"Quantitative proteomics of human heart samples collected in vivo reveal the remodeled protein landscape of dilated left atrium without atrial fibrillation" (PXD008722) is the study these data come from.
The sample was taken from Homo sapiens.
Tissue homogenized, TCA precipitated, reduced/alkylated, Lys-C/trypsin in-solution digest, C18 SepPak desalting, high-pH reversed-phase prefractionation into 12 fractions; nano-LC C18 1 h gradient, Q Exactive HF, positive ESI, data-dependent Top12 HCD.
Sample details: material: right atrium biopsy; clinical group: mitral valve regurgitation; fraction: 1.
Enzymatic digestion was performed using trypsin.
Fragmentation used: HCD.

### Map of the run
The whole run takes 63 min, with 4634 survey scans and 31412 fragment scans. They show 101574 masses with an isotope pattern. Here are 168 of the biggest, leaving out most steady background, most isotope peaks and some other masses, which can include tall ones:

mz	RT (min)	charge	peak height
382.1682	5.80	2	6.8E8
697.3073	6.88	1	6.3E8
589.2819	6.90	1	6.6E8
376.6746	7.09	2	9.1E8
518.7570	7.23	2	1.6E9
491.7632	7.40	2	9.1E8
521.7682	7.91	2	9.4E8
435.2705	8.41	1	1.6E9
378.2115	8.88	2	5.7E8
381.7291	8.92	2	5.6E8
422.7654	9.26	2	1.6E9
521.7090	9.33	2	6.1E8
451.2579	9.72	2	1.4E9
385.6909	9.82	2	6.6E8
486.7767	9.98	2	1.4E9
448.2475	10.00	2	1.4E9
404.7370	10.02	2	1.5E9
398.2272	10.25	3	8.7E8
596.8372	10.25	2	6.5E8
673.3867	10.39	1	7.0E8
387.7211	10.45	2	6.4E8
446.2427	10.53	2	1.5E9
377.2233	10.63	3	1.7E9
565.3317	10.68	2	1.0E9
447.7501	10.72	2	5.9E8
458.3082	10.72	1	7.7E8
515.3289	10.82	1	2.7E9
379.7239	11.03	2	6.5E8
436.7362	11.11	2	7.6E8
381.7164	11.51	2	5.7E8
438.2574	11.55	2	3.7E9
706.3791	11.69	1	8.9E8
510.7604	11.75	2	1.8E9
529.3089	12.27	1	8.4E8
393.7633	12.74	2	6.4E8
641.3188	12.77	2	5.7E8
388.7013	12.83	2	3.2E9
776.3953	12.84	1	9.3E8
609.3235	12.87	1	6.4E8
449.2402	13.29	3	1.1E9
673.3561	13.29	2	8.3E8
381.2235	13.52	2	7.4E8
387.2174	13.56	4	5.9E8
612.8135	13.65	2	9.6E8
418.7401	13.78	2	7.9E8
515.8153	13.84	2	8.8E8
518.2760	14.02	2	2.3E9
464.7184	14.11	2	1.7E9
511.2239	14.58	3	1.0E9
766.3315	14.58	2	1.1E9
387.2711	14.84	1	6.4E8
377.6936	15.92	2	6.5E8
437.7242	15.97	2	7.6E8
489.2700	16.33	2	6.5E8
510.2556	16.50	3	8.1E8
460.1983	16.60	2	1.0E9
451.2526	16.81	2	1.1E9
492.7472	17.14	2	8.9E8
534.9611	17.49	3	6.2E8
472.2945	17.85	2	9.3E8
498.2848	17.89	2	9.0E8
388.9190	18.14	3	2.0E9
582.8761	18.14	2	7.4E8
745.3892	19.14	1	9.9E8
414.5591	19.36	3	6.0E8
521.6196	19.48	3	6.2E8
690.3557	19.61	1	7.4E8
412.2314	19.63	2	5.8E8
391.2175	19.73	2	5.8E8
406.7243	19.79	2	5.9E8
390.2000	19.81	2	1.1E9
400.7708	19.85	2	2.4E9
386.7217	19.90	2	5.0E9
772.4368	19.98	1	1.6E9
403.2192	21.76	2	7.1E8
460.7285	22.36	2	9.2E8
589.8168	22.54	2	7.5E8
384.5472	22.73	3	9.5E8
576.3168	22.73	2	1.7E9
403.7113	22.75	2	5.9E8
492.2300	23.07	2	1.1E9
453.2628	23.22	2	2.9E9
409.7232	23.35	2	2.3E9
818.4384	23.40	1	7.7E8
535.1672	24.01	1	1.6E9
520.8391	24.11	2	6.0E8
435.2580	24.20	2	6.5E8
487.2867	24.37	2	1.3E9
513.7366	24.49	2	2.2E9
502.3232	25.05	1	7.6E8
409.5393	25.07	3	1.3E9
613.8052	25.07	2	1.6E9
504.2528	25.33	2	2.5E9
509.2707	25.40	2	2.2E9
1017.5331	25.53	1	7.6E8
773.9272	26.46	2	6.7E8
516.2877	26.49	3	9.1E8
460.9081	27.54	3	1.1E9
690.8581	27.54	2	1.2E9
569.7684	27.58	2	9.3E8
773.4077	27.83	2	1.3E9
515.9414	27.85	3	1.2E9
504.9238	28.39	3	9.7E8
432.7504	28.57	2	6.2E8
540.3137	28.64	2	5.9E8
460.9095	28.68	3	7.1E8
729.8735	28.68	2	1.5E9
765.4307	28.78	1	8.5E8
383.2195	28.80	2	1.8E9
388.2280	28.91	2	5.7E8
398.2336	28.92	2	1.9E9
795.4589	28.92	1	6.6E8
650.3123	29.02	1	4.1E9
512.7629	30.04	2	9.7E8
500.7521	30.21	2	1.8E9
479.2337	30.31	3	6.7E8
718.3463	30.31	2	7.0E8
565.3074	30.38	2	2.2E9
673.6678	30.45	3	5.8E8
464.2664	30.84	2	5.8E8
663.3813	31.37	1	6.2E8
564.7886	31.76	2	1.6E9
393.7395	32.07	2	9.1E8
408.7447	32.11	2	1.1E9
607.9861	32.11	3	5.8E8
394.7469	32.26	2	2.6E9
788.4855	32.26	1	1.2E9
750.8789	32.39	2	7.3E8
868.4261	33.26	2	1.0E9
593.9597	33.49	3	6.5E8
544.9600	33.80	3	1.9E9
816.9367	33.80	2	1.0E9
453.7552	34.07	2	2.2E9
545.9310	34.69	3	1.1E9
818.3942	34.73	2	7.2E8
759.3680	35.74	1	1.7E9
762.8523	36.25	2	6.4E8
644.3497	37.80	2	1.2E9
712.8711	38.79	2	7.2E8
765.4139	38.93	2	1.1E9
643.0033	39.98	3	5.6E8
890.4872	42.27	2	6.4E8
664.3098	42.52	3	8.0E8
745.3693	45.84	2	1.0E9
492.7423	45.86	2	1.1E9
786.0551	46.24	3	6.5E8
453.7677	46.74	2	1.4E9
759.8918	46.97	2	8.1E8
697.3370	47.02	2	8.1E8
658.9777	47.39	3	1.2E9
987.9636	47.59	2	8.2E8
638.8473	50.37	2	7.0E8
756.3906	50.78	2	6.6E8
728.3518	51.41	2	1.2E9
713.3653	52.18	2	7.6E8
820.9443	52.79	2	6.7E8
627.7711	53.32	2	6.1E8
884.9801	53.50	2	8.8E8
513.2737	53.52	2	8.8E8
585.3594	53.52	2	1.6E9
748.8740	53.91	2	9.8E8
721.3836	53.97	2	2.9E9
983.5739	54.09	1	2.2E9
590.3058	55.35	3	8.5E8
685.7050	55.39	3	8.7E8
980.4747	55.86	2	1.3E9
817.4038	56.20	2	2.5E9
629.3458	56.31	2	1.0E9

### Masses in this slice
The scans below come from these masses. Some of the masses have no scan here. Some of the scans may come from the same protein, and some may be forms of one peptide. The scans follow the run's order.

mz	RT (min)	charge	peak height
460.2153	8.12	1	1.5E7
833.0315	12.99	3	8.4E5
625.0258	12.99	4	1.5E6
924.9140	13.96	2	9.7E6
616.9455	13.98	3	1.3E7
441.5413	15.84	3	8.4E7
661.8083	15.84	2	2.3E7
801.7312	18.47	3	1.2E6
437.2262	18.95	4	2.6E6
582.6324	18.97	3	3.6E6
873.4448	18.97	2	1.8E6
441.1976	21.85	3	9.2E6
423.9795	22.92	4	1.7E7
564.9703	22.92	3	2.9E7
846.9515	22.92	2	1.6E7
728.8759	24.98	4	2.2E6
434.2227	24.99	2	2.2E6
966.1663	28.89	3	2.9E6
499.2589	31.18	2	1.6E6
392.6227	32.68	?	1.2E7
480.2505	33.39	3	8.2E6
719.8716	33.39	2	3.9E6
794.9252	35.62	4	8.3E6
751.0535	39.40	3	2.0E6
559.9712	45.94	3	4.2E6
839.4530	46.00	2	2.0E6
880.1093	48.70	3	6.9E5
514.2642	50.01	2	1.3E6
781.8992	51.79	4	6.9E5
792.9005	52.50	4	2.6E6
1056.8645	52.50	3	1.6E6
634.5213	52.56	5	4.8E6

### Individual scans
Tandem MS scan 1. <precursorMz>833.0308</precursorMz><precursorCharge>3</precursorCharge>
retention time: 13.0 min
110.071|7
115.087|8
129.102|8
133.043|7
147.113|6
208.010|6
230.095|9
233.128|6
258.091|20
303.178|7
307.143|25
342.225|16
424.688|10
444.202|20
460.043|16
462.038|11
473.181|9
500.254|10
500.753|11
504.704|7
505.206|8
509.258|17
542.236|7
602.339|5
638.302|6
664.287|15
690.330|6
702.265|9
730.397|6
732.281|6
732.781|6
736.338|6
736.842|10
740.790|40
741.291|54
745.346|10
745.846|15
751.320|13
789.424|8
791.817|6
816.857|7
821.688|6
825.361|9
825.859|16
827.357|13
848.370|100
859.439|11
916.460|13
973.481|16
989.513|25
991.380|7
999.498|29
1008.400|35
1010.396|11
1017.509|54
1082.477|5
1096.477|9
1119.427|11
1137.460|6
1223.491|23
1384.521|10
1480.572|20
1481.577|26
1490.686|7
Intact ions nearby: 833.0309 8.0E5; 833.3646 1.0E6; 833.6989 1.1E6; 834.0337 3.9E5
Shortlist:
1. GKRPYQEGTPC[Carbamidomethyl]SQC[Carbamidomethyl]PSGYHC[Carbamidomethyl]K - 99%
Assigned peaks:
immonium H 110.071
y1-H2O 129.102
immonium C(cam) 133.043
y1 147.113
internal PC[Carbamidomethyl]-CO 230.095
internal PC[Carbamidomethyl] 258.091
y2 307.143
b3 342.225
y7 2+ 424.688
y3 444.202
internal PC[Carbamidomethyl]SQ 473.181
b9-H2O 2+ 500.254
b9-H2O 2+ isotope 500.753
y8 2+ 504.704
y8 2+ isotope 505.206
b9 2+ 509.258
internal PSGYH 542.236
b5 602.339
y5 664.287
internal PSGYHC[Carbamidomethyl] 702.265
b6 730.397
y12-NH3 2+ 732.281
y12-NH3 2+ isotope 732.781
b13-H2O 2+ 736.338
b13-H2O 2+ isotope 736.842
y12 2+ 740.790
y12 2+ isotope 741.291
b13 2+ 745.346
b13 2+ isotope 745.846
y6 751.320
b14 2+ 825.361
b14 2+ isotope 825.859
precursor-NH3 3+ 827.357
y7 848.370
b7 859.439
b8 916.460
a9 989.513
y8-NH3 991.380
b9-H2O 999.498
y8 1008.400
b9 1017.509
y9-NH3 1119.427
y10 1223.491
y12 1480.572
y12 isotope 1481.577

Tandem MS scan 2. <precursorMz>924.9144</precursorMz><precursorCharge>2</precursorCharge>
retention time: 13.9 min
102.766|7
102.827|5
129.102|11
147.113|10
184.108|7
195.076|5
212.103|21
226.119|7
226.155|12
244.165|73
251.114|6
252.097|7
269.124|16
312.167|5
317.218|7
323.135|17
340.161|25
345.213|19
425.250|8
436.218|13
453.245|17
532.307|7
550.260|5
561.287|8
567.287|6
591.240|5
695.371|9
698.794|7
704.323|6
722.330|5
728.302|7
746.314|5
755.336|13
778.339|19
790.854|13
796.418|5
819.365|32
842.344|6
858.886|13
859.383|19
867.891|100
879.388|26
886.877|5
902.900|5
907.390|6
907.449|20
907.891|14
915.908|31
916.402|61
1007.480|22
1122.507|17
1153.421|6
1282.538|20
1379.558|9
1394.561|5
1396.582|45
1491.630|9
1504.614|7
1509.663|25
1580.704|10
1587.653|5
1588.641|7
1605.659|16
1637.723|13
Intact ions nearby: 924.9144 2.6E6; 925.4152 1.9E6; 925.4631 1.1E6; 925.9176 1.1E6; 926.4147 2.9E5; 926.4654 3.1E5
Shortlist:
1. NPGALNC[Carbamidomethyl]DKTGC[Carbamidomethyl]SETPK - 99%
Assigned peaks:
y1-H2O 129.102
y1 147.113
a2 184.108
b2-NH3 195.076
b2 212.103
internal PGA 226.119
y2-H2O 226.155
y2 244.165
b3-H2O 251.114
b3-NH3 252.097
b3 269.124
a4 312.167
b4-NH3 323.135
b4 340.161
y3 345.213
a5 425.250
b5-NH3 436.218
b5 453.245
b6-NH3 550.260
y5 561.287
b6 567.287
y12 2+ 698.794
y13 2+ 755.336
y7 778.339
y14 2+ 790.854
y15 2+ 819.365
b8 842.344
y16-H2O 2+ 858.886
y16-NH3 2+ 859.383
y16 2+ 867.891
y8 879.388
precursor-H2O 2+ 915.908
precursor-NH3 2+ 916.402
y9 1007.480
y10 1122.507
y11 1282.538
y12-NH3 1379.558
y12 1396.582
b14 1504.614
y13 1509.663
y14 1580.704
b15-H2O 1587.653
b15-NH3 1588.641
b15 1605.659
y15 1637.723

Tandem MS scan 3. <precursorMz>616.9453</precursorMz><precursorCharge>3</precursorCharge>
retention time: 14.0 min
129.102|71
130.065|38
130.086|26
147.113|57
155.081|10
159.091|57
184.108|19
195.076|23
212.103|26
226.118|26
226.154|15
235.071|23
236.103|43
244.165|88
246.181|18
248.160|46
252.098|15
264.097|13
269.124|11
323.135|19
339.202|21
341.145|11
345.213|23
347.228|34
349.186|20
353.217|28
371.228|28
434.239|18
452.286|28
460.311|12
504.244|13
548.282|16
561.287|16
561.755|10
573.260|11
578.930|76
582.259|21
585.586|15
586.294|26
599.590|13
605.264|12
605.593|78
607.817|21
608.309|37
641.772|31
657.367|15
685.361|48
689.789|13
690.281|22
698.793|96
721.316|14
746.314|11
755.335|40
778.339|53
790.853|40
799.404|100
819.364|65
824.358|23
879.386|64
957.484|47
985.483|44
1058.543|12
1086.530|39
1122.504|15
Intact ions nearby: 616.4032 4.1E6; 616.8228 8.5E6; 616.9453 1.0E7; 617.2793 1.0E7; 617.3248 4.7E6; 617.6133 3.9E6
The same neutral mass as scan 2, at another charge and at about the same time. Shared peaks include that scan's y5, y7, y8, y10, y12 2+, y13 2+, y14 2+ and y15 2+.
Shortlist:
1. NPGALNC[Carbamidomethyl]DKTGC[Carbamidomethyl]SETPK - 99%
Assigned peaks:
y1-H2O 129.102
y1-NH3 130.086
y1 147.113
a2 184.108
b2-NH3 195.076
b2 212.103
internal PGA 226.118
y2-H2O 226.154
y2 244.165
b3-NH3 252.098
b3 269.124
b4-NH3 323.135
internal PGAL 339.202
y3 345.213
y9 2+ 504.244
y5 561.287
y10 2+ 561.755
y16 3+ 578.930
y11 2+ 641.772
y12-H2O 2+ 689.789
y12-NH3 2+ 690.281
y12 2+ 698.793
y6 721.316
y13 2+ 755.335
y7 778.339
y14 2+ 790.853
y15 2+ 819.364
y8 879.386
y10 1122.504
Probably co-isolated: RETQAVNWTK [z=2] - y2 248.160, y3 434.239, y4 548.282, b5 586.294, b6 685.361, b7 799.404, b8 985.483, b9 1086.530

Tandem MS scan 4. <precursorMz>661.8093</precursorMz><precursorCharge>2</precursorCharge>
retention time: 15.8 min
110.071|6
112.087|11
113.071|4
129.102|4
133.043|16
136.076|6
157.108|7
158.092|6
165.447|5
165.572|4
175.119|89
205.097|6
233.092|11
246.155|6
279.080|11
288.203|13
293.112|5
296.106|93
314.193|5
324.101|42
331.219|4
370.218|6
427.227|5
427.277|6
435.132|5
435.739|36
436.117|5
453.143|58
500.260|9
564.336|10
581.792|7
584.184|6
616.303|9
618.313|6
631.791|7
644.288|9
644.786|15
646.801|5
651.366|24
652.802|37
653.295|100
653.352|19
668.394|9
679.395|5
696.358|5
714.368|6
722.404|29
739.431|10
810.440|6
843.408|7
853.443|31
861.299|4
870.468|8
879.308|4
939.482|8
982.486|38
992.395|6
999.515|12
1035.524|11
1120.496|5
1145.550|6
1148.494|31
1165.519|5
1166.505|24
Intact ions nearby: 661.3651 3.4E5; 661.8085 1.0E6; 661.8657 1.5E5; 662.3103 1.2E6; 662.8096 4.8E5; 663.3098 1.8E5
Shortlist:
1. C[Carbamidomethyl]YEMASHLRR - 99%
Assigned peaks:
immonium H 110.071
immonium R-NH3 112.087
a1 133.043
immonium Y 136.076
y1-H2O 157.108
y1-NH3 158.092
y1 175.119
internal YE 293.112
a2 296.106
y2-NH3 314.193
b2 324.101
y2 331.219
y6 2+ 370.218
y7-NH3 2+ 427.227
y3-NH3 427.277
b3-H2O 435.132
y7 2+ 435.739
b3 453.143
y8 2+ 500.260
y4-NH3 564.336
y9 2+ 581.792
b4 584.184
y5-NH3 651.366
precursor-H2O 2+ 652.802
precursor-NH3 2+ 653.295
y5 668.394
y6-NH3 722.404
y6 739.431
y7-NH3 853.443
b7-H2O 861.299
y7 870.468
b7 879.308
y8-NH3 982.486
b8 992.395
y8 999.515
a9 1120.496
y9-NH3 1145.550
b9 1148.494

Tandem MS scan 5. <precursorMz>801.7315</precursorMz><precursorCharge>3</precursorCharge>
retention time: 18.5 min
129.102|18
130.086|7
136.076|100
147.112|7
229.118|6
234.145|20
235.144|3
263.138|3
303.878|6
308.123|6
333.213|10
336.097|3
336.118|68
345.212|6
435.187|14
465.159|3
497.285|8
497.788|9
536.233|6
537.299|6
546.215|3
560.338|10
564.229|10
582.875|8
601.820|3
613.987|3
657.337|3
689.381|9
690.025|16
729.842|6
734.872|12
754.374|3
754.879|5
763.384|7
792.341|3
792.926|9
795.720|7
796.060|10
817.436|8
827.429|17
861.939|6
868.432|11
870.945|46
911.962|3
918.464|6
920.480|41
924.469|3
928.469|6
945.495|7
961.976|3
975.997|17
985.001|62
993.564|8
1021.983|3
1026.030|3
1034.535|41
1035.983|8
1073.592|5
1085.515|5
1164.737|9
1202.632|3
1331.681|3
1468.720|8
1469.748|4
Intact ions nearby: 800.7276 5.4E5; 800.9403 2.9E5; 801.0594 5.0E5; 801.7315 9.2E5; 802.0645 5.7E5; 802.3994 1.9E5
Shortlist:
1. DGYVEVSGKHEEKQQEGGIVSK - 99%
Assigned peaks:
y1-H2O 129.102
y1-NH3 130.086
immonium Y 136.076
y1 147.112
internal VE 229.118
y2 234.145
internal YV-CO 235.144
internal YV 263.138
a3 308.123
y3 333.213
b3 336.118
b4 435.187
a5 536.233
y10 2+ 537.299
b5-H2O 546.215
y6 560.338
b5 564.229
y11 2+ 601.820
y12-H2O 2+ 657.337
y7 689.381
y19 3+ 690.025
b13 2+ 729.842
y13 2+ 734.872
y21 3+ 763.384
precursor-H2O 3+ 795.720
precursor-NH3 3+ 796.060
y8 817.436
y15 2+ 827.429
y16-H2O 2+ 861.939
y16 2+ 870.945
y17-NH3 2+ 911.962
y17 2+ 920.480
y9-NH3 928.469
y9 945.495
y18-H2O 2+ 975.997
y18 2+ 985.001
y19-NH3 2+ 1026.030
y19 2+ 1034.535
b19 2+ 1035.983
y10 1073.592
b20 2+ 1085.515
y11 1202.632
y12 1331.681

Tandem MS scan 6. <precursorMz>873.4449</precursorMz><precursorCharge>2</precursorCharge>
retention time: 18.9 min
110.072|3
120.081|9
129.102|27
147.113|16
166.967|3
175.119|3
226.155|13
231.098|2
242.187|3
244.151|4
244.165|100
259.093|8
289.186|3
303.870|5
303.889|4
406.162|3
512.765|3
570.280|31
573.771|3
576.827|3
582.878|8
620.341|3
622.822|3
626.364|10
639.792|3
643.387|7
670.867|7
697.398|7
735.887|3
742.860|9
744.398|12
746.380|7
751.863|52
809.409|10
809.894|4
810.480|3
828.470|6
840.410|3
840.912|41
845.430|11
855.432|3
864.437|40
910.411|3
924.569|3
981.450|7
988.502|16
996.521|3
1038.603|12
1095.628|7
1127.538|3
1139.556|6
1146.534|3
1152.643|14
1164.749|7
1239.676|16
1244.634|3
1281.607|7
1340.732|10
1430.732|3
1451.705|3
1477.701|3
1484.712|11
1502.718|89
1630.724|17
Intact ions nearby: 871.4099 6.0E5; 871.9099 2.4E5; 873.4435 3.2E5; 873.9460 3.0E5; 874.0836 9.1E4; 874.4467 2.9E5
Shortlist:
1. EEFTSGGPLGQKRDPK - 99%
Assigned peaks:
immonium F 120.081
y1-H2O 129.102
y1 147.113
y2-H2O 226.155
a2 231.098
y2 244.165
b2 259.093
b3 406.162
y11 2+ 576.827
y12 2+ 620.341
y5-NH3 626.364
y5 643.387
y13 2+ 670.867
y14-NH3 2+ 735.887
b14-H2O 2+ 742.860
y14 2+ 744.398
b14 2+ 751.863
y7 828.470
precursor-H2O 2+ 864.437
y9 1038.603
y10 1095.628
y11 1152.643
y12 1239.676
y13 1340.732
b14-H2O 1484.712
b14 1502.718

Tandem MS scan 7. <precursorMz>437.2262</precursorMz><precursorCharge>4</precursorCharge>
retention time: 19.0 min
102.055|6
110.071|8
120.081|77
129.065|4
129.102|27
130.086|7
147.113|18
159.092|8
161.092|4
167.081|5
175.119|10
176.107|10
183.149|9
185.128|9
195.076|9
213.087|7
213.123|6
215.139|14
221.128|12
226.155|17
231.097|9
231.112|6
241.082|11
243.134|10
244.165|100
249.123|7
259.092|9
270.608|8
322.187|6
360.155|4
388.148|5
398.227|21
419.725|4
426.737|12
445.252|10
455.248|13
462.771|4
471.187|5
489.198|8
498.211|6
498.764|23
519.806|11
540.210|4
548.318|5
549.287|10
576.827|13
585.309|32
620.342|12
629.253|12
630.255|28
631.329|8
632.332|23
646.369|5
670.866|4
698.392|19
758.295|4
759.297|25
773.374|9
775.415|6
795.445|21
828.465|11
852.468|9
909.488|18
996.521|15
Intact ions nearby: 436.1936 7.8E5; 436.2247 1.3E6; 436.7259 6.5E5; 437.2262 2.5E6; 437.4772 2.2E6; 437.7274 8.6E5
The same neutral mass as scan 6, in a different charge state and at about the same time. The peaks in common include scan 6's b2, y1, y2, y7, y11 2+, y12 2+ and y13 2+.
Shortlist:
1. EEFTSGGPLGQKRDPK - 99%
Assigned peaks:
a1 102.055
immonium F 120.081
y1-H2O 129.102
y1-NH3 130.086
y1 147.113
y2-H2O 226.155
a2 231.097
b2-H2O 241.082
y2 244.165
b2 259.092
b3-H2O 388.148
y8-NH3 2+ 462.771
b4-H2O 489.198
y9 2+ 519.806
y10 2+ 548.318
y11 2+ 576.827
y12 2+ 620.342
y13 2+ 670.866
y7 828.465

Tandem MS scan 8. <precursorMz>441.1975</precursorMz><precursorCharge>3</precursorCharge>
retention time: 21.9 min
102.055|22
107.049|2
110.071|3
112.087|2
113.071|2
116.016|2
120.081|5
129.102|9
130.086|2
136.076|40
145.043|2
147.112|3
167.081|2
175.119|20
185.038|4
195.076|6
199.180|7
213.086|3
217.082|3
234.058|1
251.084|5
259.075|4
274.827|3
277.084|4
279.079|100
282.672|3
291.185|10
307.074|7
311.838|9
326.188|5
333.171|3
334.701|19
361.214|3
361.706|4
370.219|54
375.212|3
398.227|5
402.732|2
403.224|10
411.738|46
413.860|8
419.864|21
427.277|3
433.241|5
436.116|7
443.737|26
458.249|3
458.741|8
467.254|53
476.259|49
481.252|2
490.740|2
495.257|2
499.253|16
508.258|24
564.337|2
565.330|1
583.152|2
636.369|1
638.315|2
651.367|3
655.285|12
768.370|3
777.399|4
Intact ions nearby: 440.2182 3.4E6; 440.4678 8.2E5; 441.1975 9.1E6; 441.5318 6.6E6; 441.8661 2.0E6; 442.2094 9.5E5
Compared with scan 4, this peptide measures about 1.03 Da lighter. The peaks in common include that scan's y1 and y6 2+. Moved by the same mass: that scan's b4 to 583.152.
Shortlist:
1. C[Pyro-carbamidomethyl]YEM[Oxidation]ASHLRR - 75%
Assigned peaks:
immonium E 102.055
immonium H 110.071
immonium R-NH3 112.087
a1 116.016
immonium Y 136.076
y1 175.119
internal EM[Oxidation]-H2O 259.075
internal EM[Oxidation] 277.084
a2 279.079
y4-NH3 2+ 282.672
y4 2+ 291.185
b2 307.074
y5-NH3 2+ 326.188
y5 2+ 334.701
y6-H2O 2+ 361.214
y6-NH3 2+ 361.706
y6 2+ 370.219
y7-CH4SO 2+ 411.738
precursor-CH4SO 3+ 419.864
y3-NH3 427.277
b3 436.116
y7 2+ 443.737
y8-CH4SO 2+ 476.259
y8-H2O 2+ 499.253
y8 2+ 508.258
y4-NH3 564.337
b4 583.152
y5-NH3 651.367

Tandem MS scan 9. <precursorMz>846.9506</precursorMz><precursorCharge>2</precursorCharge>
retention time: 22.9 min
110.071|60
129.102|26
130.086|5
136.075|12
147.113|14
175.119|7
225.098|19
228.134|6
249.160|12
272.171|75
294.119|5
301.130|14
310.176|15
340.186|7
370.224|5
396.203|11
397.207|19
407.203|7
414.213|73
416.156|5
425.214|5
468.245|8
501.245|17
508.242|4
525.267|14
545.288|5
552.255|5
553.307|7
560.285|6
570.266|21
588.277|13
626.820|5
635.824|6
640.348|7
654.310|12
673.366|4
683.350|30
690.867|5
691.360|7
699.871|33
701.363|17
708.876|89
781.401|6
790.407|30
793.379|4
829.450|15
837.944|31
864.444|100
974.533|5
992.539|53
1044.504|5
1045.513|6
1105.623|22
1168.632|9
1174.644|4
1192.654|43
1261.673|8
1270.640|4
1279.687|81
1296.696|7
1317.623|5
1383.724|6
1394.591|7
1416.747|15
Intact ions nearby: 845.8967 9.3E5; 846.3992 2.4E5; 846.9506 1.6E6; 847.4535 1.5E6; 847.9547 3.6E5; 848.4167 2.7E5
Shortlist:
1. IYHSSIKPLEQSYK - 99%
Assigned peaks:
immonium H 110.071
y1-H2O 129.102
y1-NH3 130.086
immonium Y 136.075
y1 147.113
internal HS 225.098
a2 249.160
internal YH 301.130
y2 310.176
internal PLE 340.186
b3-H2O 396.203
y3 397.207
b3 414.213
internal HSSI 425.214
internal PLEQ 468.245
b4 501.245
y4-NH3 508.242
y4 525.267
a5 560.285
b5-H2O 570.266
b5 588.277
y11 2+ 640.348
y5 654.310
a6 673.366
b6-H2O 683.350
y12-H2O 2+ 699.871
b6 701.363
y12 2+ 708.876
y13-H2O 2+ 781.401
y13 2+ 790.407
b7 829.450
precursor-H2O 2+ 837.944
y7 864.444
y8-H2O 974.533
y8 992.539
y9 1105.623
b10 1168.632
y10-H2O 1174.644
y10 1192.654
y11-H2O 1261.673
y11 1279.687
b11 1296.696
b12 1383.724
y12 1416.747

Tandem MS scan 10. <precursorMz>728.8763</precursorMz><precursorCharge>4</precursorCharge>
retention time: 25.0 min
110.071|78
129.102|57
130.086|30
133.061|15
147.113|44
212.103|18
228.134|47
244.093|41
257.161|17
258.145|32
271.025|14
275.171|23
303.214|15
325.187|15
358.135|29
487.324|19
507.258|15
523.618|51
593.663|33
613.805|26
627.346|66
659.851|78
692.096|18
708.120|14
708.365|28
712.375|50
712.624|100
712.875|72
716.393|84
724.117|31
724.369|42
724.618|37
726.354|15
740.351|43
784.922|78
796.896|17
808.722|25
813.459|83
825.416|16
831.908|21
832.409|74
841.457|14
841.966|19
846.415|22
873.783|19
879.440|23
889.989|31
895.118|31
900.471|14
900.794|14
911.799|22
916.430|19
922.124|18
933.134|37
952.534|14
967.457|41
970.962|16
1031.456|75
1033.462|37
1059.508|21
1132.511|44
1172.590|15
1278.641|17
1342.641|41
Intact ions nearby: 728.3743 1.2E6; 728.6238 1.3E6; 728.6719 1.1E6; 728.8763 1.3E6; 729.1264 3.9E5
Shortlist:
1. INVM[Oxidation]NRGDDTPLHLAASHGHRDIVQK with an M+2 precursor - 99%
Assigned peaks:
immonium H 110.071
y1-H2O 129.102
y1-NH3 130.086
y1 147.113
b2 228.134
y2-H2O 257.161
y2-NH3 258.145
y2 275.171
y4 487.324
y14 3+ 523.618
y16 3+ 593.663
y17 3+ 627.346
y12 2+ 659.851
precursor-CH4SO 4+ 712.375
precursor-CH4SO 4+ isotope 712.624
precursor-CH4SO 4+ 2nd isotope 712.875
y13 2+ 716.393
precursor-NH3 4+ 724.117
precursor-NH3 4+ isotope 724.369
precursor-NH3 4+ 2nd isotope 724.618
b13 2+ 740.351
y14 2+ 784.922
b14 2+ 796.896
b22 3+ 808.722
b15 2+ 832.409
y15 2+ 841.457
y15 2+ isotope 841.966
b23 3+ 846.415
b24 3+ 879.440
y16 2+ 889.989
y24 3+ 895.118
b8 916.430
b25 3+ 922.124
y25 3+ 933.134
y8 952.534
b9-CH4SO 967.457
b9 1031.456
b10 1132.511
b12-CH4SO 1278.641
b12 1342.641

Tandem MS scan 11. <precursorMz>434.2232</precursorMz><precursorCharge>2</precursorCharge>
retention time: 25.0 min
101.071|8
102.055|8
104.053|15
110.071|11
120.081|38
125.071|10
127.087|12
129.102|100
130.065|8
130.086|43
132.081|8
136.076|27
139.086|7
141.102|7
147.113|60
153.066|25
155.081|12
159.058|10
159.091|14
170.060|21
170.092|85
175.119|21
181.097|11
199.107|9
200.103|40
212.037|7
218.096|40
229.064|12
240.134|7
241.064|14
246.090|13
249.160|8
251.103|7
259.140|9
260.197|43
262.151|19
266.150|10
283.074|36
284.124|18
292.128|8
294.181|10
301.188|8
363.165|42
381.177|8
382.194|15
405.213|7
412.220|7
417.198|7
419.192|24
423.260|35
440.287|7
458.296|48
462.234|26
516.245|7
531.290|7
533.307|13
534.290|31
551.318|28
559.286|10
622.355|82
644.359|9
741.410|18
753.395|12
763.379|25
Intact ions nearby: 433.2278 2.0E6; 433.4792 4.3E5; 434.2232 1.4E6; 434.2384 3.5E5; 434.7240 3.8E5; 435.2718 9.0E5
Shortlist:
1. NMAQYLK - 99%
Assigned peaks:
immonium Q 101.071
immonium M 104.053
y1-H2O 129.102
y1-NH3 130.086
immonium Y 136.076
y1 147.113
a2 218.096
b2-NH3 229.064
b2 246.090
y2 260.197
internal AQY 363.165
internal QYL 405.213
y3 423.260
y4-H2O 533.307
y4-NH3 534.290
y4 551.318
y5 622.355
y6 753.395
Probably co-isolated: AKDFPPADPTIK [z=3] - y4 458.296, b4 462.234, b5 559.286, y6 644.359, y7 741.410

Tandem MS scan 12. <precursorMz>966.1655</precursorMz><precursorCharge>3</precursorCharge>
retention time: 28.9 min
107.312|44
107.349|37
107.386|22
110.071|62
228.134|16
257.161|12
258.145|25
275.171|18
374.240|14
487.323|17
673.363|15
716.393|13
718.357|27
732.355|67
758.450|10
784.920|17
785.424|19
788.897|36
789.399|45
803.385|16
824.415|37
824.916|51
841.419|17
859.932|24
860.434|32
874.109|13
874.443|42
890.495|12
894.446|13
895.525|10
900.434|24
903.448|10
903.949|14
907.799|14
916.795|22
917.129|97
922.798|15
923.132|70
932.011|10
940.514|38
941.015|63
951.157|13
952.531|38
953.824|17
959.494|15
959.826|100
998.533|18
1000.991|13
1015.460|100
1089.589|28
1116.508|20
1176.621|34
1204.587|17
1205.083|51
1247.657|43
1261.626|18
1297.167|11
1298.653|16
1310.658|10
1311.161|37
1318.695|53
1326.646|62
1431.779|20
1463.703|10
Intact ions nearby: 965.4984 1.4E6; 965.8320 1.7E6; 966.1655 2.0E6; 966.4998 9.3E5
Shortlist:
1. INVMNRGDDTPLHLAASHGHRDIVQK with an M+2 precursor - 99%
Assigned peaks:
immonium H 110.071
b2 228.134
y2-H2O 257.161
y2-NH3 258.145
y2 275.171
y3 374.240
y4 487.323
y13 2+ 716.393
b13 2+ 732.355
y6 758.450
y14 2+ 784.920
y14 2+ isotope 785.424
b14 2+ 788.897
b14 2+ isotope 789.399
b15 2+ 824.415
b15 2+ isotope 824.916
b16 2+ 859.932
b16 2+ isotope 860.434
b17-H2O 2+ 894.446
b8 900.434
b17 2+ 903.448
b17 2+ isotope 903.949
y17 2+ 940.514
y17 2+ isotope 941.015
y8 952.531
precursor-H2O 3+ 959.494
precursor-NH3 3+ 959.826
b9 1015.460
y9 1089.589
b10 1116.508
y10 1176.621
b22 2+ 1204.587
b22 2+ isotope 1205.083
y11 1247.657
a12 1298.653
b24 2+ 1310.658
b24 2+ isotope 1311.161
y12 1318.695
b12 1326.646
y13 1431.779
b13 1463.703

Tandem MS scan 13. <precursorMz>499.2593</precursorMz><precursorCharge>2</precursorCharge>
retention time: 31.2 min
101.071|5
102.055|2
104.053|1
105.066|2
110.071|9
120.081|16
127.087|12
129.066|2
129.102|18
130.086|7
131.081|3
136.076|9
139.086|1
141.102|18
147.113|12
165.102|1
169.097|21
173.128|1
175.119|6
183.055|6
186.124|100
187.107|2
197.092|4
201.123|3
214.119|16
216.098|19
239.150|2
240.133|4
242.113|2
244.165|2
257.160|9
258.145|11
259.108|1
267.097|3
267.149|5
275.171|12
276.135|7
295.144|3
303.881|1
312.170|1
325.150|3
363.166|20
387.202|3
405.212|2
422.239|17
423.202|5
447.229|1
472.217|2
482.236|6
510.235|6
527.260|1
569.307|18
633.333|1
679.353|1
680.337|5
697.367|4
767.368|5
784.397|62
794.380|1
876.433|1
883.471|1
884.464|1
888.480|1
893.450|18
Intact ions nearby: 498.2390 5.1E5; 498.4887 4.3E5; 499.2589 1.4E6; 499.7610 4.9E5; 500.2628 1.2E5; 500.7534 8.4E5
Shortlist:
1. NVSQFFQK - 99%
Assigned peaks:
immonium Q 101.071
immonium F 120.081
y1-H2O 129.102
y1-NH3 130.086
y1 147.113
internal VS-H2O 169.097
a2 186.124
internal VS 187.107
b2-NH3 197.092
b2 214.119
internal SQ 216.098
y2-H2O 257.160
y2-NH3 258.145
internal FF-CO 267.149
y2 275.171
internal QF 276.135
internal FF 295.144
internal SQF 363.166
y3-NH3 405.212
y3 422.239
internal QFF 423.202
internal SQFF 510.235
y4 569.307
y5-NH3 680.337
y5 697.367
y6-NH3 767.368
y6 784.397
y7 883.471

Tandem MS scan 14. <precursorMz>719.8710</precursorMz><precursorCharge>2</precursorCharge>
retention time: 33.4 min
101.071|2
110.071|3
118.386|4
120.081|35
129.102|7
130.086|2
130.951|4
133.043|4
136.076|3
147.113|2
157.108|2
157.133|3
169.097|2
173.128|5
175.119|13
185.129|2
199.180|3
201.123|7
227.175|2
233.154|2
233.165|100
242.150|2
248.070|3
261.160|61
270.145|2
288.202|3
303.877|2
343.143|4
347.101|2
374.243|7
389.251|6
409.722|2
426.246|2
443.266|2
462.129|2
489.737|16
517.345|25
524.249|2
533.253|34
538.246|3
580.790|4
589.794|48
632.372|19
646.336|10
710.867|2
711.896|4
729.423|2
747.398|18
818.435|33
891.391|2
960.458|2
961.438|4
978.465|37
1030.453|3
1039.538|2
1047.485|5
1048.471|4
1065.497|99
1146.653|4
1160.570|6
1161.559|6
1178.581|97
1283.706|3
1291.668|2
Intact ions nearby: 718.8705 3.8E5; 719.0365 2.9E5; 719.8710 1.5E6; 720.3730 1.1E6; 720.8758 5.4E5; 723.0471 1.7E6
Shortlist:
1. FILSC[Carbamidomethyl]ADDKTLR - 99%
Assigned peaks:
immonium F 120.081
immonium C(cam) 133.043
y1-H2O 157.108
internal LS-CO 173.128
y1 175.119
internal IL-CO 199.180
internal LS 201.123
internal IL 227.175
a2 233.165
internal SC[Carbamidomethyl] 248.070
b2 261.160
y2 288.202
internal C[Carbamidomethyl]AD 347.101
b3 374.243
y3 389.251
y7 2+ 409.722
b4-H2O 443.266
internal C[Carbamidomethyl]ADD 462.129
y8 2+ 489.737
y4 517.345
y9-H2O 2+ 524.249
y9 2+ 533.253
y10-H2O 2+ 580.790
y10 2+ 589.794
y5 632.372
y11 2+ 646.336
precursor-H2O 2+ 710.867
y6 747.398
y7 818.435
y8-H2O 960.458
y8-NH3 961.438
y8 978.465
y9-H2O 1047.485
y9-NH3 1048.471
y9 1065.497
y10-H2O 1160.570
y10-NH3 1161.559
y10 1178.581
y11 1291.668

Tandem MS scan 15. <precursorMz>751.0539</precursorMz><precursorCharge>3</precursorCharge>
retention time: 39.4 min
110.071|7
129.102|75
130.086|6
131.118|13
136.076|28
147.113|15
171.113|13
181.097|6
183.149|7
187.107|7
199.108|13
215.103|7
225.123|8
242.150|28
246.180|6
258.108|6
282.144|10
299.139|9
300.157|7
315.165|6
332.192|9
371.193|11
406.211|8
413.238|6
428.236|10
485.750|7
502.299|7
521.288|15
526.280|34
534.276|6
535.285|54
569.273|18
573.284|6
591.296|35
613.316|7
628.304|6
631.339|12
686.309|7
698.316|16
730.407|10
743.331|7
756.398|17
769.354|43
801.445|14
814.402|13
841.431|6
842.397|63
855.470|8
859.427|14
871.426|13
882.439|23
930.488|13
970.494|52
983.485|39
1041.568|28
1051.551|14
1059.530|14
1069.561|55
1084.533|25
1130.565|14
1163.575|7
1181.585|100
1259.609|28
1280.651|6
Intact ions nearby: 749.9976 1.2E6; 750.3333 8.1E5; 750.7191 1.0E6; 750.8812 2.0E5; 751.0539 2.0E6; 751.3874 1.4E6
Shortlist:
1. VDAERDGVKVPTTLAEYC[Carbamidomethyl]VK with an M+1 precursor - 99%
Assigned peaks:
y1-H2O 129.102
y1-NH3 130.086
immonium Y 136.076
y1 147.113
internal PT-CO 171.113
internal PT-H2O 181.097
a2 187.107
internal PT 199.108
b2 215.103
y2 246.180
internal PTT-H2O 282.144
internal PTT 300.157
y3 406.211
internal PTTL 413.238
b9 2+ 485.750
b10-H2O 2+ 526.280
b10 2+ 535.285
y4 569.273
y10 2+ 591.296
internal PTTLAE 613.316
b6 686.309
y5 698.316
b7 743.331
y6 769.354
a8 814.402
b8 842.397
y7 882.439
b9 970.494
y8 983.485
a10 1041.568
b10-H2O 1051.551
b10 1069.561
y9 1084.533
y10-H2O 1163.575
y10 1181.585
y11 1280.651

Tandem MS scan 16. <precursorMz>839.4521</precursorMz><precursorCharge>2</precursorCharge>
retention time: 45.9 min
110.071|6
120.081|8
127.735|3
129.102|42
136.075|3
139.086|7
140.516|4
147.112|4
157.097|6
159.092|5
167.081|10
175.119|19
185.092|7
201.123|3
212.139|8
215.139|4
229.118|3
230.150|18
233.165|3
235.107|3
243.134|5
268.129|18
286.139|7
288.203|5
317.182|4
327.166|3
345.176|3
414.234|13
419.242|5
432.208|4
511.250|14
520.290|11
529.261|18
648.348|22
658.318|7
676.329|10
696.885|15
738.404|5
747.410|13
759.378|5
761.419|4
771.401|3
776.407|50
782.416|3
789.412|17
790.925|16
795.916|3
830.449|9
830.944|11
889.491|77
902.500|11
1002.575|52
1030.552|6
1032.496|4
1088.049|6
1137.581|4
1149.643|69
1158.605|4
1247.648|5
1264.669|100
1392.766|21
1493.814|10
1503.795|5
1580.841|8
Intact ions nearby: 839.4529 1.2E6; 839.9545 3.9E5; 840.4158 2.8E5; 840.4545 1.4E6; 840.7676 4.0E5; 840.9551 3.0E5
Shortlist:
1. PSTKDFLLQQTMLR - 99%
Assigned peaks:
immonium F 120.081
a2 157.097
b2-H2O 167.081
y1 175.119
b2 185.092
internal TK-H2O 212.139
internal TK 230.150
b3-H2O 268.129
b3 286.139
y2 288.203
internal STK 317.182
internal TKD-H2O 327.166
internal TKD 345.176
b4 414.234
y3 419.242
internal STKD 432.208
b5-H2O 511.250
y4 520.290
b5 529.261
y5 648.348
b6-H2O 658.318
b6 676.329
y11 2+ 696.885
y12-H2O 2+ 738.404
y12 2+ 747.410
y6-NH3 759.378
a7 761.419
b7-H2O 771.401
y6 776.407
y13-NH3 2+ 782.416
b7 789.412
y13 2+ 790.925
precursor-H2O 2+ 830.449
precursor-NH3 2+ 830.944
y7 889.491
b8 902.500
y8 1002.575
b9 1030.552
y9 1149.643
b10 1158.605
y10-NH3 1247.648
y10 1264.669
y11 1392.766
y12 1493.814
b13 1503.795
y13 1580.841

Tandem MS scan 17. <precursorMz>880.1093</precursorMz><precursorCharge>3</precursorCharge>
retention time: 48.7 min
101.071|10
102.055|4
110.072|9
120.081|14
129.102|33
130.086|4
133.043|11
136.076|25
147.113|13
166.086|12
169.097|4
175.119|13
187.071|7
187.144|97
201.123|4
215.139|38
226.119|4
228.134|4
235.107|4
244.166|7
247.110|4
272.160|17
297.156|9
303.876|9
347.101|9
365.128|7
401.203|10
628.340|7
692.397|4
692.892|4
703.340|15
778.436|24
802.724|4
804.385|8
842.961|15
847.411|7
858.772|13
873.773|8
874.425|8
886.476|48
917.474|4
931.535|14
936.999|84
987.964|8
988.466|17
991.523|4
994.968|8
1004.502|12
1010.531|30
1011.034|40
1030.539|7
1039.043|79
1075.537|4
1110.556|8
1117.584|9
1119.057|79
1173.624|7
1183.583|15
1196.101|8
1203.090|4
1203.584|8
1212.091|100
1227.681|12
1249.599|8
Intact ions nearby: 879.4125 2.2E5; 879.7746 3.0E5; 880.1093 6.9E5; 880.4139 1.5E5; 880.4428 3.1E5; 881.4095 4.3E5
Shortlist: no confident match

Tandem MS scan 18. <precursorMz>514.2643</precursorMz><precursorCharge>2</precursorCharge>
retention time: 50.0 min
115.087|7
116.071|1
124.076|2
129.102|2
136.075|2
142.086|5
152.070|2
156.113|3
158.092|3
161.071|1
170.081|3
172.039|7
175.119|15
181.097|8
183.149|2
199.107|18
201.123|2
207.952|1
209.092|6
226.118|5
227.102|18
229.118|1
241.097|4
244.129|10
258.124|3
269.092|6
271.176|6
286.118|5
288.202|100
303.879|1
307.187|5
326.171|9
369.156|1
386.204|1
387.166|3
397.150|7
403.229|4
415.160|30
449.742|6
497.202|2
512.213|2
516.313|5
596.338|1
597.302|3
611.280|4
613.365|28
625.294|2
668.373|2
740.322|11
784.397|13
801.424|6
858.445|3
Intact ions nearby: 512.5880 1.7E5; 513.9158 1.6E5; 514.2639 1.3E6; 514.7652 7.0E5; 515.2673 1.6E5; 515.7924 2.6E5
Shortlist:
1. TEEHKDLR - 70%
Assigned peaks:
y1-NH3 158.092
y1 175.119
y2-NH3 271.176
y2 288.202
y3-NH3 386.204
y3 403.229
b4 497.202
a5 597.302
b5 625.294
b6 740.322

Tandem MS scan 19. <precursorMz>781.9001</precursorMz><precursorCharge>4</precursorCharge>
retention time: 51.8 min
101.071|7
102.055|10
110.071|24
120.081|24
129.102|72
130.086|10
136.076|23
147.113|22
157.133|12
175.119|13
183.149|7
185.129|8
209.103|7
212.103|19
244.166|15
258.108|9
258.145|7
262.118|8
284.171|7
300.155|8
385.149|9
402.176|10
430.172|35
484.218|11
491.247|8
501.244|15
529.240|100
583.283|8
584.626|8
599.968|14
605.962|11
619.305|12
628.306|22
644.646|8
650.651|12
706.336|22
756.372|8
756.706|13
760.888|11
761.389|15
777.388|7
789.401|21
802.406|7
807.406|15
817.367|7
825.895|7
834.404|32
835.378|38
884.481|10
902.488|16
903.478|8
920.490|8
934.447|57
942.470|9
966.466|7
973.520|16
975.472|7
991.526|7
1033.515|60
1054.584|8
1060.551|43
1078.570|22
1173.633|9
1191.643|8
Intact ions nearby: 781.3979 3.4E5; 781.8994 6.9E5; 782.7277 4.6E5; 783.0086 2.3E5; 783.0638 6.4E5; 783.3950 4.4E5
Shortlist:
1. KVADALTNAVAHVDDMPNALSALSDLHAHK - 90%
Assigned peaks:
immonium H 110.071
y1-H2O 129.102
y1-NH3 130.086
y1 147.113
internal ADA 258.108
y2 284.171
internal DAL 300.155
b15 2+ 760.888
b15 2+ isotope 761.389
precursor-H2O 4+ 777.388
y7-H2O 789.401
b24 3+ 802.406
y7 807.406
b9 884.481
y8-H2O 902.488
y8 920.490
y28 3+ 966.466
y9-H2O 973.520
y9 991.526
b11 1054.584
y10-H2O 1060.551
y10 1078.570
b12-H2O 1173.633
b12 1191.643

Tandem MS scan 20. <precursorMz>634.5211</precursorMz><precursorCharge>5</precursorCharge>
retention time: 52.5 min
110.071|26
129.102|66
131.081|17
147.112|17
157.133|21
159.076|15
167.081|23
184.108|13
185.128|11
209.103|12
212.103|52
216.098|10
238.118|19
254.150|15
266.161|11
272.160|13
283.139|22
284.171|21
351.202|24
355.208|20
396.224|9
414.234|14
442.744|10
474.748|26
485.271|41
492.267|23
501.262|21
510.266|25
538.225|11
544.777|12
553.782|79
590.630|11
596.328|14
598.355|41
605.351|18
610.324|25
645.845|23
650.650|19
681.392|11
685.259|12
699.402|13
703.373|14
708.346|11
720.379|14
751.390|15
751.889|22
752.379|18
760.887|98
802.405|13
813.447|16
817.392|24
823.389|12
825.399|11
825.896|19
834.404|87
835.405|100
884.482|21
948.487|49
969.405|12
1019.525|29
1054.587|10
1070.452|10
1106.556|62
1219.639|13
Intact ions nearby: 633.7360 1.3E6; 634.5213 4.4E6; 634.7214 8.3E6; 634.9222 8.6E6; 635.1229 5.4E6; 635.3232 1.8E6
Compared with scan 19, the neutral mass is about 44.00 Da heavier. The peaks in common include that scan's b9, b11, b15 2+, y1 and y2.
Shortlist:
1. KVADALTNAVAHVDDM[Oxidation]PNALSALS[Formyl]DLHAHK - 90%
Assigned peaks:
immonium H 110.071
y1-H2O 129.102
internal SA-CO 131.081
y1 147.112
internal AL-CO 157.133
internal SA 159.076
internal PN-CO 184.108
internal AL 185.128
internal AH 209.103
internal PN 212.103
internal TN 216.098
internal ALS-H2O 254.150
y2-H2O 266.161
internal ALS 272.160
internal PNA 283.139
y2 284.171
y3 355.208
b4-H2O 396.224
b4 414.234
b9 2+ 442.744
y8 2+ 474.748
b5 485.271
y4 492.267
y14 3+ 501.262
y9 2+ 510.266
y10-H2O 2+ 544.777
y10 2+ 553.782
b12 2+ 596.328
b6 598.355
y5 605.351
y11 2+ 610.324
y12 2+ 645.845
b19 3+ 650.650
b7-H2O 681.392
b7 699.402
b14 2+ 703.373
y6 720.379
y14 2+ 751.390
b15-H2O 2+ 751.889
b15-NH3 2+ 752.379
b15 2+ 760.887
b8 813.447
y7-H2O 817.392
b16-H2O 2+ 825.399
b16-NH3 2+ 825.896
b16 2+ 834.404
y7 835.405
b9 884.482
y8 948.487
y9 1019.525
b11 1054.587
y10 1106.556
y11 1219.639

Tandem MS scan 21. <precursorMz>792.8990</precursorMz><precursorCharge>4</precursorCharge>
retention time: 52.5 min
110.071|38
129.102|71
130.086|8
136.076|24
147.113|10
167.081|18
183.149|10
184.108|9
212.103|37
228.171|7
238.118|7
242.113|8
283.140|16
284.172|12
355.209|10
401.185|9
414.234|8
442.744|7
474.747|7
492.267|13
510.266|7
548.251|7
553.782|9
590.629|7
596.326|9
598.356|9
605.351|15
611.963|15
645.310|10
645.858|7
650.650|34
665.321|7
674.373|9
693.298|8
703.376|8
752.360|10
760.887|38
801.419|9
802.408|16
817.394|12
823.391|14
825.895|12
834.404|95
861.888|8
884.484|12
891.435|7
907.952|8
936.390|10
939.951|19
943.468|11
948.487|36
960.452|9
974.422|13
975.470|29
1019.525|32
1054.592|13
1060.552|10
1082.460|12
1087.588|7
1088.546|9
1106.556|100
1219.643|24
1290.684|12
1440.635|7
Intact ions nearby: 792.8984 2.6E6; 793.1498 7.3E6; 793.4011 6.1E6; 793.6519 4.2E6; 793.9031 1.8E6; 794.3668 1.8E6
Same neutral mass as scan 20, in a different charge state and at about the same time. Recurring here: scan 20's y5, y8, y8 2+, y9, y9 2+, y10, y10 2+ and y11.
Shortlist:
1. KVADALTNAVAHVDDM[Oxidation]PNALSALS[Formyl]DLHAHK - 85%
Assigned peaks:
immonium H 110.071
y1-H2O 129.102
y1-NH3 130.086
y1 147.113
internal PN-CO 184.108
internal PN 212.103
b2 228.171
internal PNA 283.140
y2 284.172
y3 355.209
b4 414.234
b9 2+ 442.744
y8 2+ 474.747
y4 492.267
y9 2+ 510.266
y10 2+ 553.782
b12 2+ 596.326
b6 598.356
y5 605.351
b13 2+ 645.858
b19 3+ 650.650
b14 2+ 703.376
b15 2+ 760.887
y7-H2O 817.394
b16-NH3 2+ 825.895
b16 2+ 834.404
b9 884.484
b18 2+ 939.951
y8 948.487
b19 2+ 975.470
y9 1019.525
b11 1054.592
y10-H2O 1088.546
y10 1106.556
y11 1219.643
y12 1290.684

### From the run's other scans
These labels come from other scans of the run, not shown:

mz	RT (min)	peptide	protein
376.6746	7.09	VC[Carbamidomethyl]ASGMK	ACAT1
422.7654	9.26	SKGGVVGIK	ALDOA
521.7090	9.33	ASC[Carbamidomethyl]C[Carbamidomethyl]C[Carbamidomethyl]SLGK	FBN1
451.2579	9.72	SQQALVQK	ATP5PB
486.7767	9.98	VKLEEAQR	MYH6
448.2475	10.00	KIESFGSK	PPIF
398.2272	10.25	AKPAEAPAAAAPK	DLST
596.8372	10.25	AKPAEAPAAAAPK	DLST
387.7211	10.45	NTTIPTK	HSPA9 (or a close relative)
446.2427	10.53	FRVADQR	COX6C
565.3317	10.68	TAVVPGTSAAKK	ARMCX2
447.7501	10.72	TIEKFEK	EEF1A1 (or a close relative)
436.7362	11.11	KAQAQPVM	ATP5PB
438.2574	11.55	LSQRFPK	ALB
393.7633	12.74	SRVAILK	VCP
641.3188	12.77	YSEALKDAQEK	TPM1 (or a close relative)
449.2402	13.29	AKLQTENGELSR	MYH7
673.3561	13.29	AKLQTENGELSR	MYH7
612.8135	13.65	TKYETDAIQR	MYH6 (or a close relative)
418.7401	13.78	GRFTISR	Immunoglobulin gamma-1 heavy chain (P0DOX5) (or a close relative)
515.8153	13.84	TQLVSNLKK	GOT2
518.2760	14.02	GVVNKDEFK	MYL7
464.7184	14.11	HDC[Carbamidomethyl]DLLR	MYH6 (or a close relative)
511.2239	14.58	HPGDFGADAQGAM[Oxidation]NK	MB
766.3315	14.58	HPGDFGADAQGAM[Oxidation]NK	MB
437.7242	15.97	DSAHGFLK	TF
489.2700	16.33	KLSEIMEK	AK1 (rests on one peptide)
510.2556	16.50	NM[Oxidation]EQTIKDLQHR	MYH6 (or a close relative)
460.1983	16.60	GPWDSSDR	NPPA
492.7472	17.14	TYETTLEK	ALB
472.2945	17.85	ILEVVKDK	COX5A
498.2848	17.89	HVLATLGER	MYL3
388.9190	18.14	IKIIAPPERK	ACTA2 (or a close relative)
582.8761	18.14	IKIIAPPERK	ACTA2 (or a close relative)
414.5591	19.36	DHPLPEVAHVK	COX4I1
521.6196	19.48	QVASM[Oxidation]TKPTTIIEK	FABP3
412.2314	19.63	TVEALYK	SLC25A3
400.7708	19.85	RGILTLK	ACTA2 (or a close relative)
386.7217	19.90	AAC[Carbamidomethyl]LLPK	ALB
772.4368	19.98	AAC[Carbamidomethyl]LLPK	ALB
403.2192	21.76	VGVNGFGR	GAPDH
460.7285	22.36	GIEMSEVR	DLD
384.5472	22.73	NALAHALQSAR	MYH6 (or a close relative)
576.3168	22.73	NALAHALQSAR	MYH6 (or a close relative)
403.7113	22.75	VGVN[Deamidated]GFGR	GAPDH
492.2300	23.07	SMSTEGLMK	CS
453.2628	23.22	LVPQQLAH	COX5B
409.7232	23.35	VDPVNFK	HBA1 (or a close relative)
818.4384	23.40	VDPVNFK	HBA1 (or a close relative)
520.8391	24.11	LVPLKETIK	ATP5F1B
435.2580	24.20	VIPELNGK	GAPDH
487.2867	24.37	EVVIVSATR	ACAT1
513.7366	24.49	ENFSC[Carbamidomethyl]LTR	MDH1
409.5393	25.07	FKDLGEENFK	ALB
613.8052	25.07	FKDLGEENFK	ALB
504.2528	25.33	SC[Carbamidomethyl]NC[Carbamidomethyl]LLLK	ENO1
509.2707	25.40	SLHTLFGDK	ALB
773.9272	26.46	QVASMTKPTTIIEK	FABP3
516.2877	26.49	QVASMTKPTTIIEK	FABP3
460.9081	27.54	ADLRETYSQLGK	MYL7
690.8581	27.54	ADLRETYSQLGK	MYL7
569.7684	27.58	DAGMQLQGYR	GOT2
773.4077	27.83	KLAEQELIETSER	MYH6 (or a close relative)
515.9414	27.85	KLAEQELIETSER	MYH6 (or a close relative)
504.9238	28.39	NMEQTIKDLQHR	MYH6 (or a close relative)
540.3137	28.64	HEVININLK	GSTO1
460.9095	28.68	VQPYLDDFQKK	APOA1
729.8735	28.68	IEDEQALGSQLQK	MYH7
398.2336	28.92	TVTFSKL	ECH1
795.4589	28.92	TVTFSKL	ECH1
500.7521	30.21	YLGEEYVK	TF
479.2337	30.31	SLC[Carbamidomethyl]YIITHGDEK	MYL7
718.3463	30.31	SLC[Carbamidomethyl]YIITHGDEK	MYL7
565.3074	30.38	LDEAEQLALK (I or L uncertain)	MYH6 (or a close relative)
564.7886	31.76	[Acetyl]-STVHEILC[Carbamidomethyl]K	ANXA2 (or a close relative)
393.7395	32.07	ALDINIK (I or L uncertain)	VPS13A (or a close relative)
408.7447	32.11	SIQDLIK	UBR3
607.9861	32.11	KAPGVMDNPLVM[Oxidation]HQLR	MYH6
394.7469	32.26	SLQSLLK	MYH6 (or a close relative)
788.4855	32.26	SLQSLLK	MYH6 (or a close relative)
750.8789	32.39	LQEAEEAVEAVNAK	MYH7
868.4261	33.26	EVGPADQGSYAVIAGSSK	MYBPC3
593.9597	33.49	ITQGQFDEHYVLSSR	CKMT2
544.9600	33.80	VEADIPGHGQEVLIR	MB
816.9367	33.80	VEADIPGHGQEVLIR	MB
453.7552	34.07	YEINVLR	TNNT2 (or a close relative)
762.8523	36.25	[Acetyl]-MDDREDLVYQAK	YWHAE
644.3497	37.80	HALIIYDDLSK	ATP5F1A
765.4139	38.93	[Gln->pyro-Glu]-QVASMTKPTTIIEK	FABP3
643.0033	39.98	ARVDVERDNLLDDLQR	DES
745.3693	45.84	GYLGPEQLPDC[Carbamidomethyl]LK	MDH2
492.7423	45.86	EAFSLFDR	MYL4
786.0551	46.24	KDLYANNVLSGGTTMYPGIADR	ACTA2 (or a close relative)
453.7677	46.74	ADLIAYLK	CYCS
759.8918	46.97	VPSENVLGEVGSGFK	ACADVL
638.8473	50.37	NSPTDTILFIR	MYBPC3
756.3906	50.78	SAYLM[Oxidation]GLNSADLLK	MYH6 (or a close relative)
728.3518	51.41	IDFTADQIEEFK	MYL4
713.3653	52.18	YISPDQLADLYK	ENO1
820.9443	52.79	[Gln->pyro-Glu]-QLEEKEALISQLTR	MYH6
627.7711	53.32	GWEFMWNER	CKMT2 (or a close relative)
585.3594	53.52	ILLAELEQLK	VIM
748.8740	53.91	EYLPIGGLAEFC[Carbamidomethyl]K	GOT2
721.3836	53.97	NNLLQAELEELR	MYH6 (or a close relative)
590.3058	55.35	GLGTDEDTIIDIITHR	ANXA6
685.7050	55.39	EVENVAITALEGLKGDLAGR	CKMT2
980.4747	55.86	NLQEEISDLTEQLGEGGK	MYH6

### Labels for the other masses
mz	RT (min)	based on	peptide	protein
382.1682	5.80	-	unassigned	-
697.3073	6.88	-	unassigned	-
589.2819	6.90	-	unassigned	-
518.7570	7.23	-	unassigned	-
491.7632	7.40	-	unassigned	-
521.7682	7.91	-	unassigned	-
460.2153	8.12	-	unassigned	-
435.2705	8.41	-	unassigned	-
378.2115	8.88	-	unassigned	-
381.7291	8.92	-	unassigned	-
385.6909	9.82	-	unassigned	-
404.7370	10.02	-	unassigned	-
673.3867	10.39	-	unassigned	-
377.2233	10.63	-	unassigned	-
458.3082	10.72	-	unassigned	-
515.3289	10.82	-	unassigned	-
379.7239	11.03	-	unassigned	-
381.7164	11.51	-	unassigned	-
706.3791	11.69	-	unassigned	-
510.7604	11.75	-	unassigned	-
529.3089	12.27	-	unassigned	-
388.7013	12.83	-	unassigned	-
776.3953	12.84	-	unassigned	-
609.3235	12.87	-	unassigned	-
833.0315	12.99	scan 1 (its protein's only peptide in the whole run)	GKRPYQEGTPC[Carbamidomethyl]SQC[Carbamidomethyl]PSGYHC[Carbamidomethyl]K	PI16 (rests on one peptide)
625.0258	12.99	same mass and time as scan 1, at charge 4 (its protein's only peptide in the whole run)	GKRPYQEGTPC[Carbamidomethyl]SQC[Carbamidomethyl]PSGYHC[Carbamidomethyl]K	PI16 (rests on one peptide)
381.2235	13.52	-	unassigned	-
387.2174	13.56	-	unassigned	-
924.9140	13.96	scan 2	NPGALNC[Carbamidomethyl]DKTGC[Carbamidomethyl]SETPK	SRL (or a close relative)
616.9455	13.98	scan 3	NPGALNC[Carbamidomethyl]DKTGC[Carbamidomethyl]SETPK	SRL (or a close relative)
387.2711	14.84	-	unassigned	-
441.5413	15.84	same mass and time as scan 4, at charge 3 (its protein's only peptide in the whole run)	C[Carbamidomethyl]YEMASHLRR	PFN1 (rests on one peptide)
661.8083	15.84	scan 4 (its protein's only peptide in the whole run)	C[Carbamidomethyl]YEMASHLRR	PFN1 (rests on one peptide)
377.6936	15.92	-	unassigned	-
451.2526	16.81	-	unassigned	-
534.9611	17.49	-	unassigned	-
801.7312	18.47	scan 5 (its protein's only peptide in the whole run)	DGYVEVSGKHEEKQQEGGIVSK	HSPB8 (rests on one peptide)
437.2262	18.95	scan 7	EEFTSGGPLGQKRDPK	PAFAH1B1
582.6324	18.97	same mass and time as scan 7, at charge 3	EEFTSGGPLGQKRDPK	PAFAH1B1
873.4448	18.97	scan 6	EEFTSGGPLGQKRDPK	PAFAH1B1
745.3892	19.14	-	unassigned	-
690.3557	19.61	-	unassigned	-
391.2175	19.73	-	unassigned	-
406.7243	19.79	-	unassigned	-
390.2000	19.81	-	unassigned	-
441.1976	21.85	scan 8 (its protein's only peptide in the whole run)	C[Pyro-carbamidomethyl]YEM[Oxidation]ASHLRR (uncertain)	PFN1, if the peptide is right (rests on one peptide)
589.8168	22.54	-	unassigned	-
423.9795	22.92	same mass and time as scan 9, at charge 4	IYHSSIKPLEQSYK	SRL (or a close relative)
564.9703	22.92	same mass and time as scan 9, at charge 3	IYHSSIKPLEQSYK	SRL (or a close relative)
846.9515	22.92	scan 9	IYHSSIKPLEQSYK	SRL (or a close relative)
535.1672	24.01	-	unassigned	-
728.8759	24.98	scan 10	INVM[Oxidation]NRGDDTPLHLAASHGHRDIVQK with an M+2 precursor	ILK
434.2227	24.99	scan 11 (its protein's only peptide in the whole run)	NMAQYLK	LMOD3 (rests on one peptide)
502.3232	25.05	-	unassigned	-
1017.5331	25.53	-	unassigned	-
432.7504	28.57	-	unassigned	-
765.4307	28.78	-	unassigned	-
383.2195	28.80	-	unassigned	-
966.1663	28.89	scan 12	INVMNRGDDTPLHLAASHGHRDIVQK with an M+2 precursor	ILK
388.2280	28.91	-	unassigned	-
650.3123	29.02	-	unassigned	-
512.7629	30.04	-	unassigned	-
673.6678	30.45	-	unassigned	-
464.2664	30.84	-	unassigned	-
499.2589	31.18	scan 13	NVSQFFQK	RIOK3
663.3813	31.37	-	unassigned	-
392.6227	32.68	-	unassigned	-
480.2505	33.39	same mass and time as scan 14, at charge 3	FILSC[Carbamidomethyl]ADDKTLR	PAFAH1B1
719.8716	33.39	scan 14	FILSC[Carbamidomethyl]ADDKTLR	PAFAH1B1
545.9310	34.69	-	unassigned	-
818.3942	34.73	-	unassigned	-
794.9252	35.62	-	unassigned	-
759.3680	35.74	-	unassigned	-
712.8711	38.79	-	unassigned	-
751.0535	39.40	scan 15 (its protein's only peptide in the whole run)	VDAERDGVKVPTTLAEYC[Carbamidomethyl]VK with an M+1 precursor	CDC34 (rests on one peptide)
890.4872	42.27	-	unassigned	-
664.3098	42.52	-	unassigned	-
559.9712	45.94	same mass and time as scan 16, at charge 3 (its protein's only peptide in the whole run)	PSTKDFLLQQTMLR	GLO1 (rests on one peptide)
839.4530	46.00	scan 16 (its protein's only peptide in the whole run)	PSTKDFLLQQTMLR	GLO1 (rests on one peptide)
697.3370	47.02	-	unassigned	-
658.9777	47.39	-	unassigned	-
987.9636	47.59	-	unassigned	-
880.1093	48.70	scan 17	unassigned	-
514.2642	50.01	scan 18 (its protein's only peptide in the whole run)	TEEHKDLR (uncertain)	ARHGEF28, if the peptide is right (rests on one peptide)
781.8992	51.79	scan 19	KVADALTNAVAHVDDMPNALSALSDLHAHK	HBA1 (or a close relative)
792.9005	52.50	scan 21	KVADALTNAVAHVDDM[Oxidation]PNALSALS[Formyl]DLHAHK	HBA1 (or a close relative)
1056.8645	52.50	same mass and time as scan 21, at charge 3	KVADALTNAVAHVDDM[Oxidation]PNALSALS[Formyl]DLHAHK	HBA1 (or a close relative)
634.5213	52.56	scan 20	KVADALTNAVAHVDDM[Oxidation]PNALSALS[Formyl]DLHAHK	HBA1 (or a close relative)
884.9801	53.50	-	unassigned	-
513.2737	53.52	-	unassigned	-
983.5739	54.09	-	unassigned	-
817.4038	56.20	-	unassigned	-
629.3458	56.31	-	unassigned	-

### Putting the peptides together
- Scans 2, 3 and 9: 2 peptides of Isoform 2 of Sarcalumenin (SRL, Q86TD4-1). These scans cover residues 522-535 and 910-926 of its 932 residues. Each could also come from a close relative.
- Scans 6, 7 and 14: 2 peptides of Platelet-activating factor acetylhydrolase IB subunit beta (PAFAH1B1, P43034). These scans cover residues 77-92 and 352-363 of its 410 residues.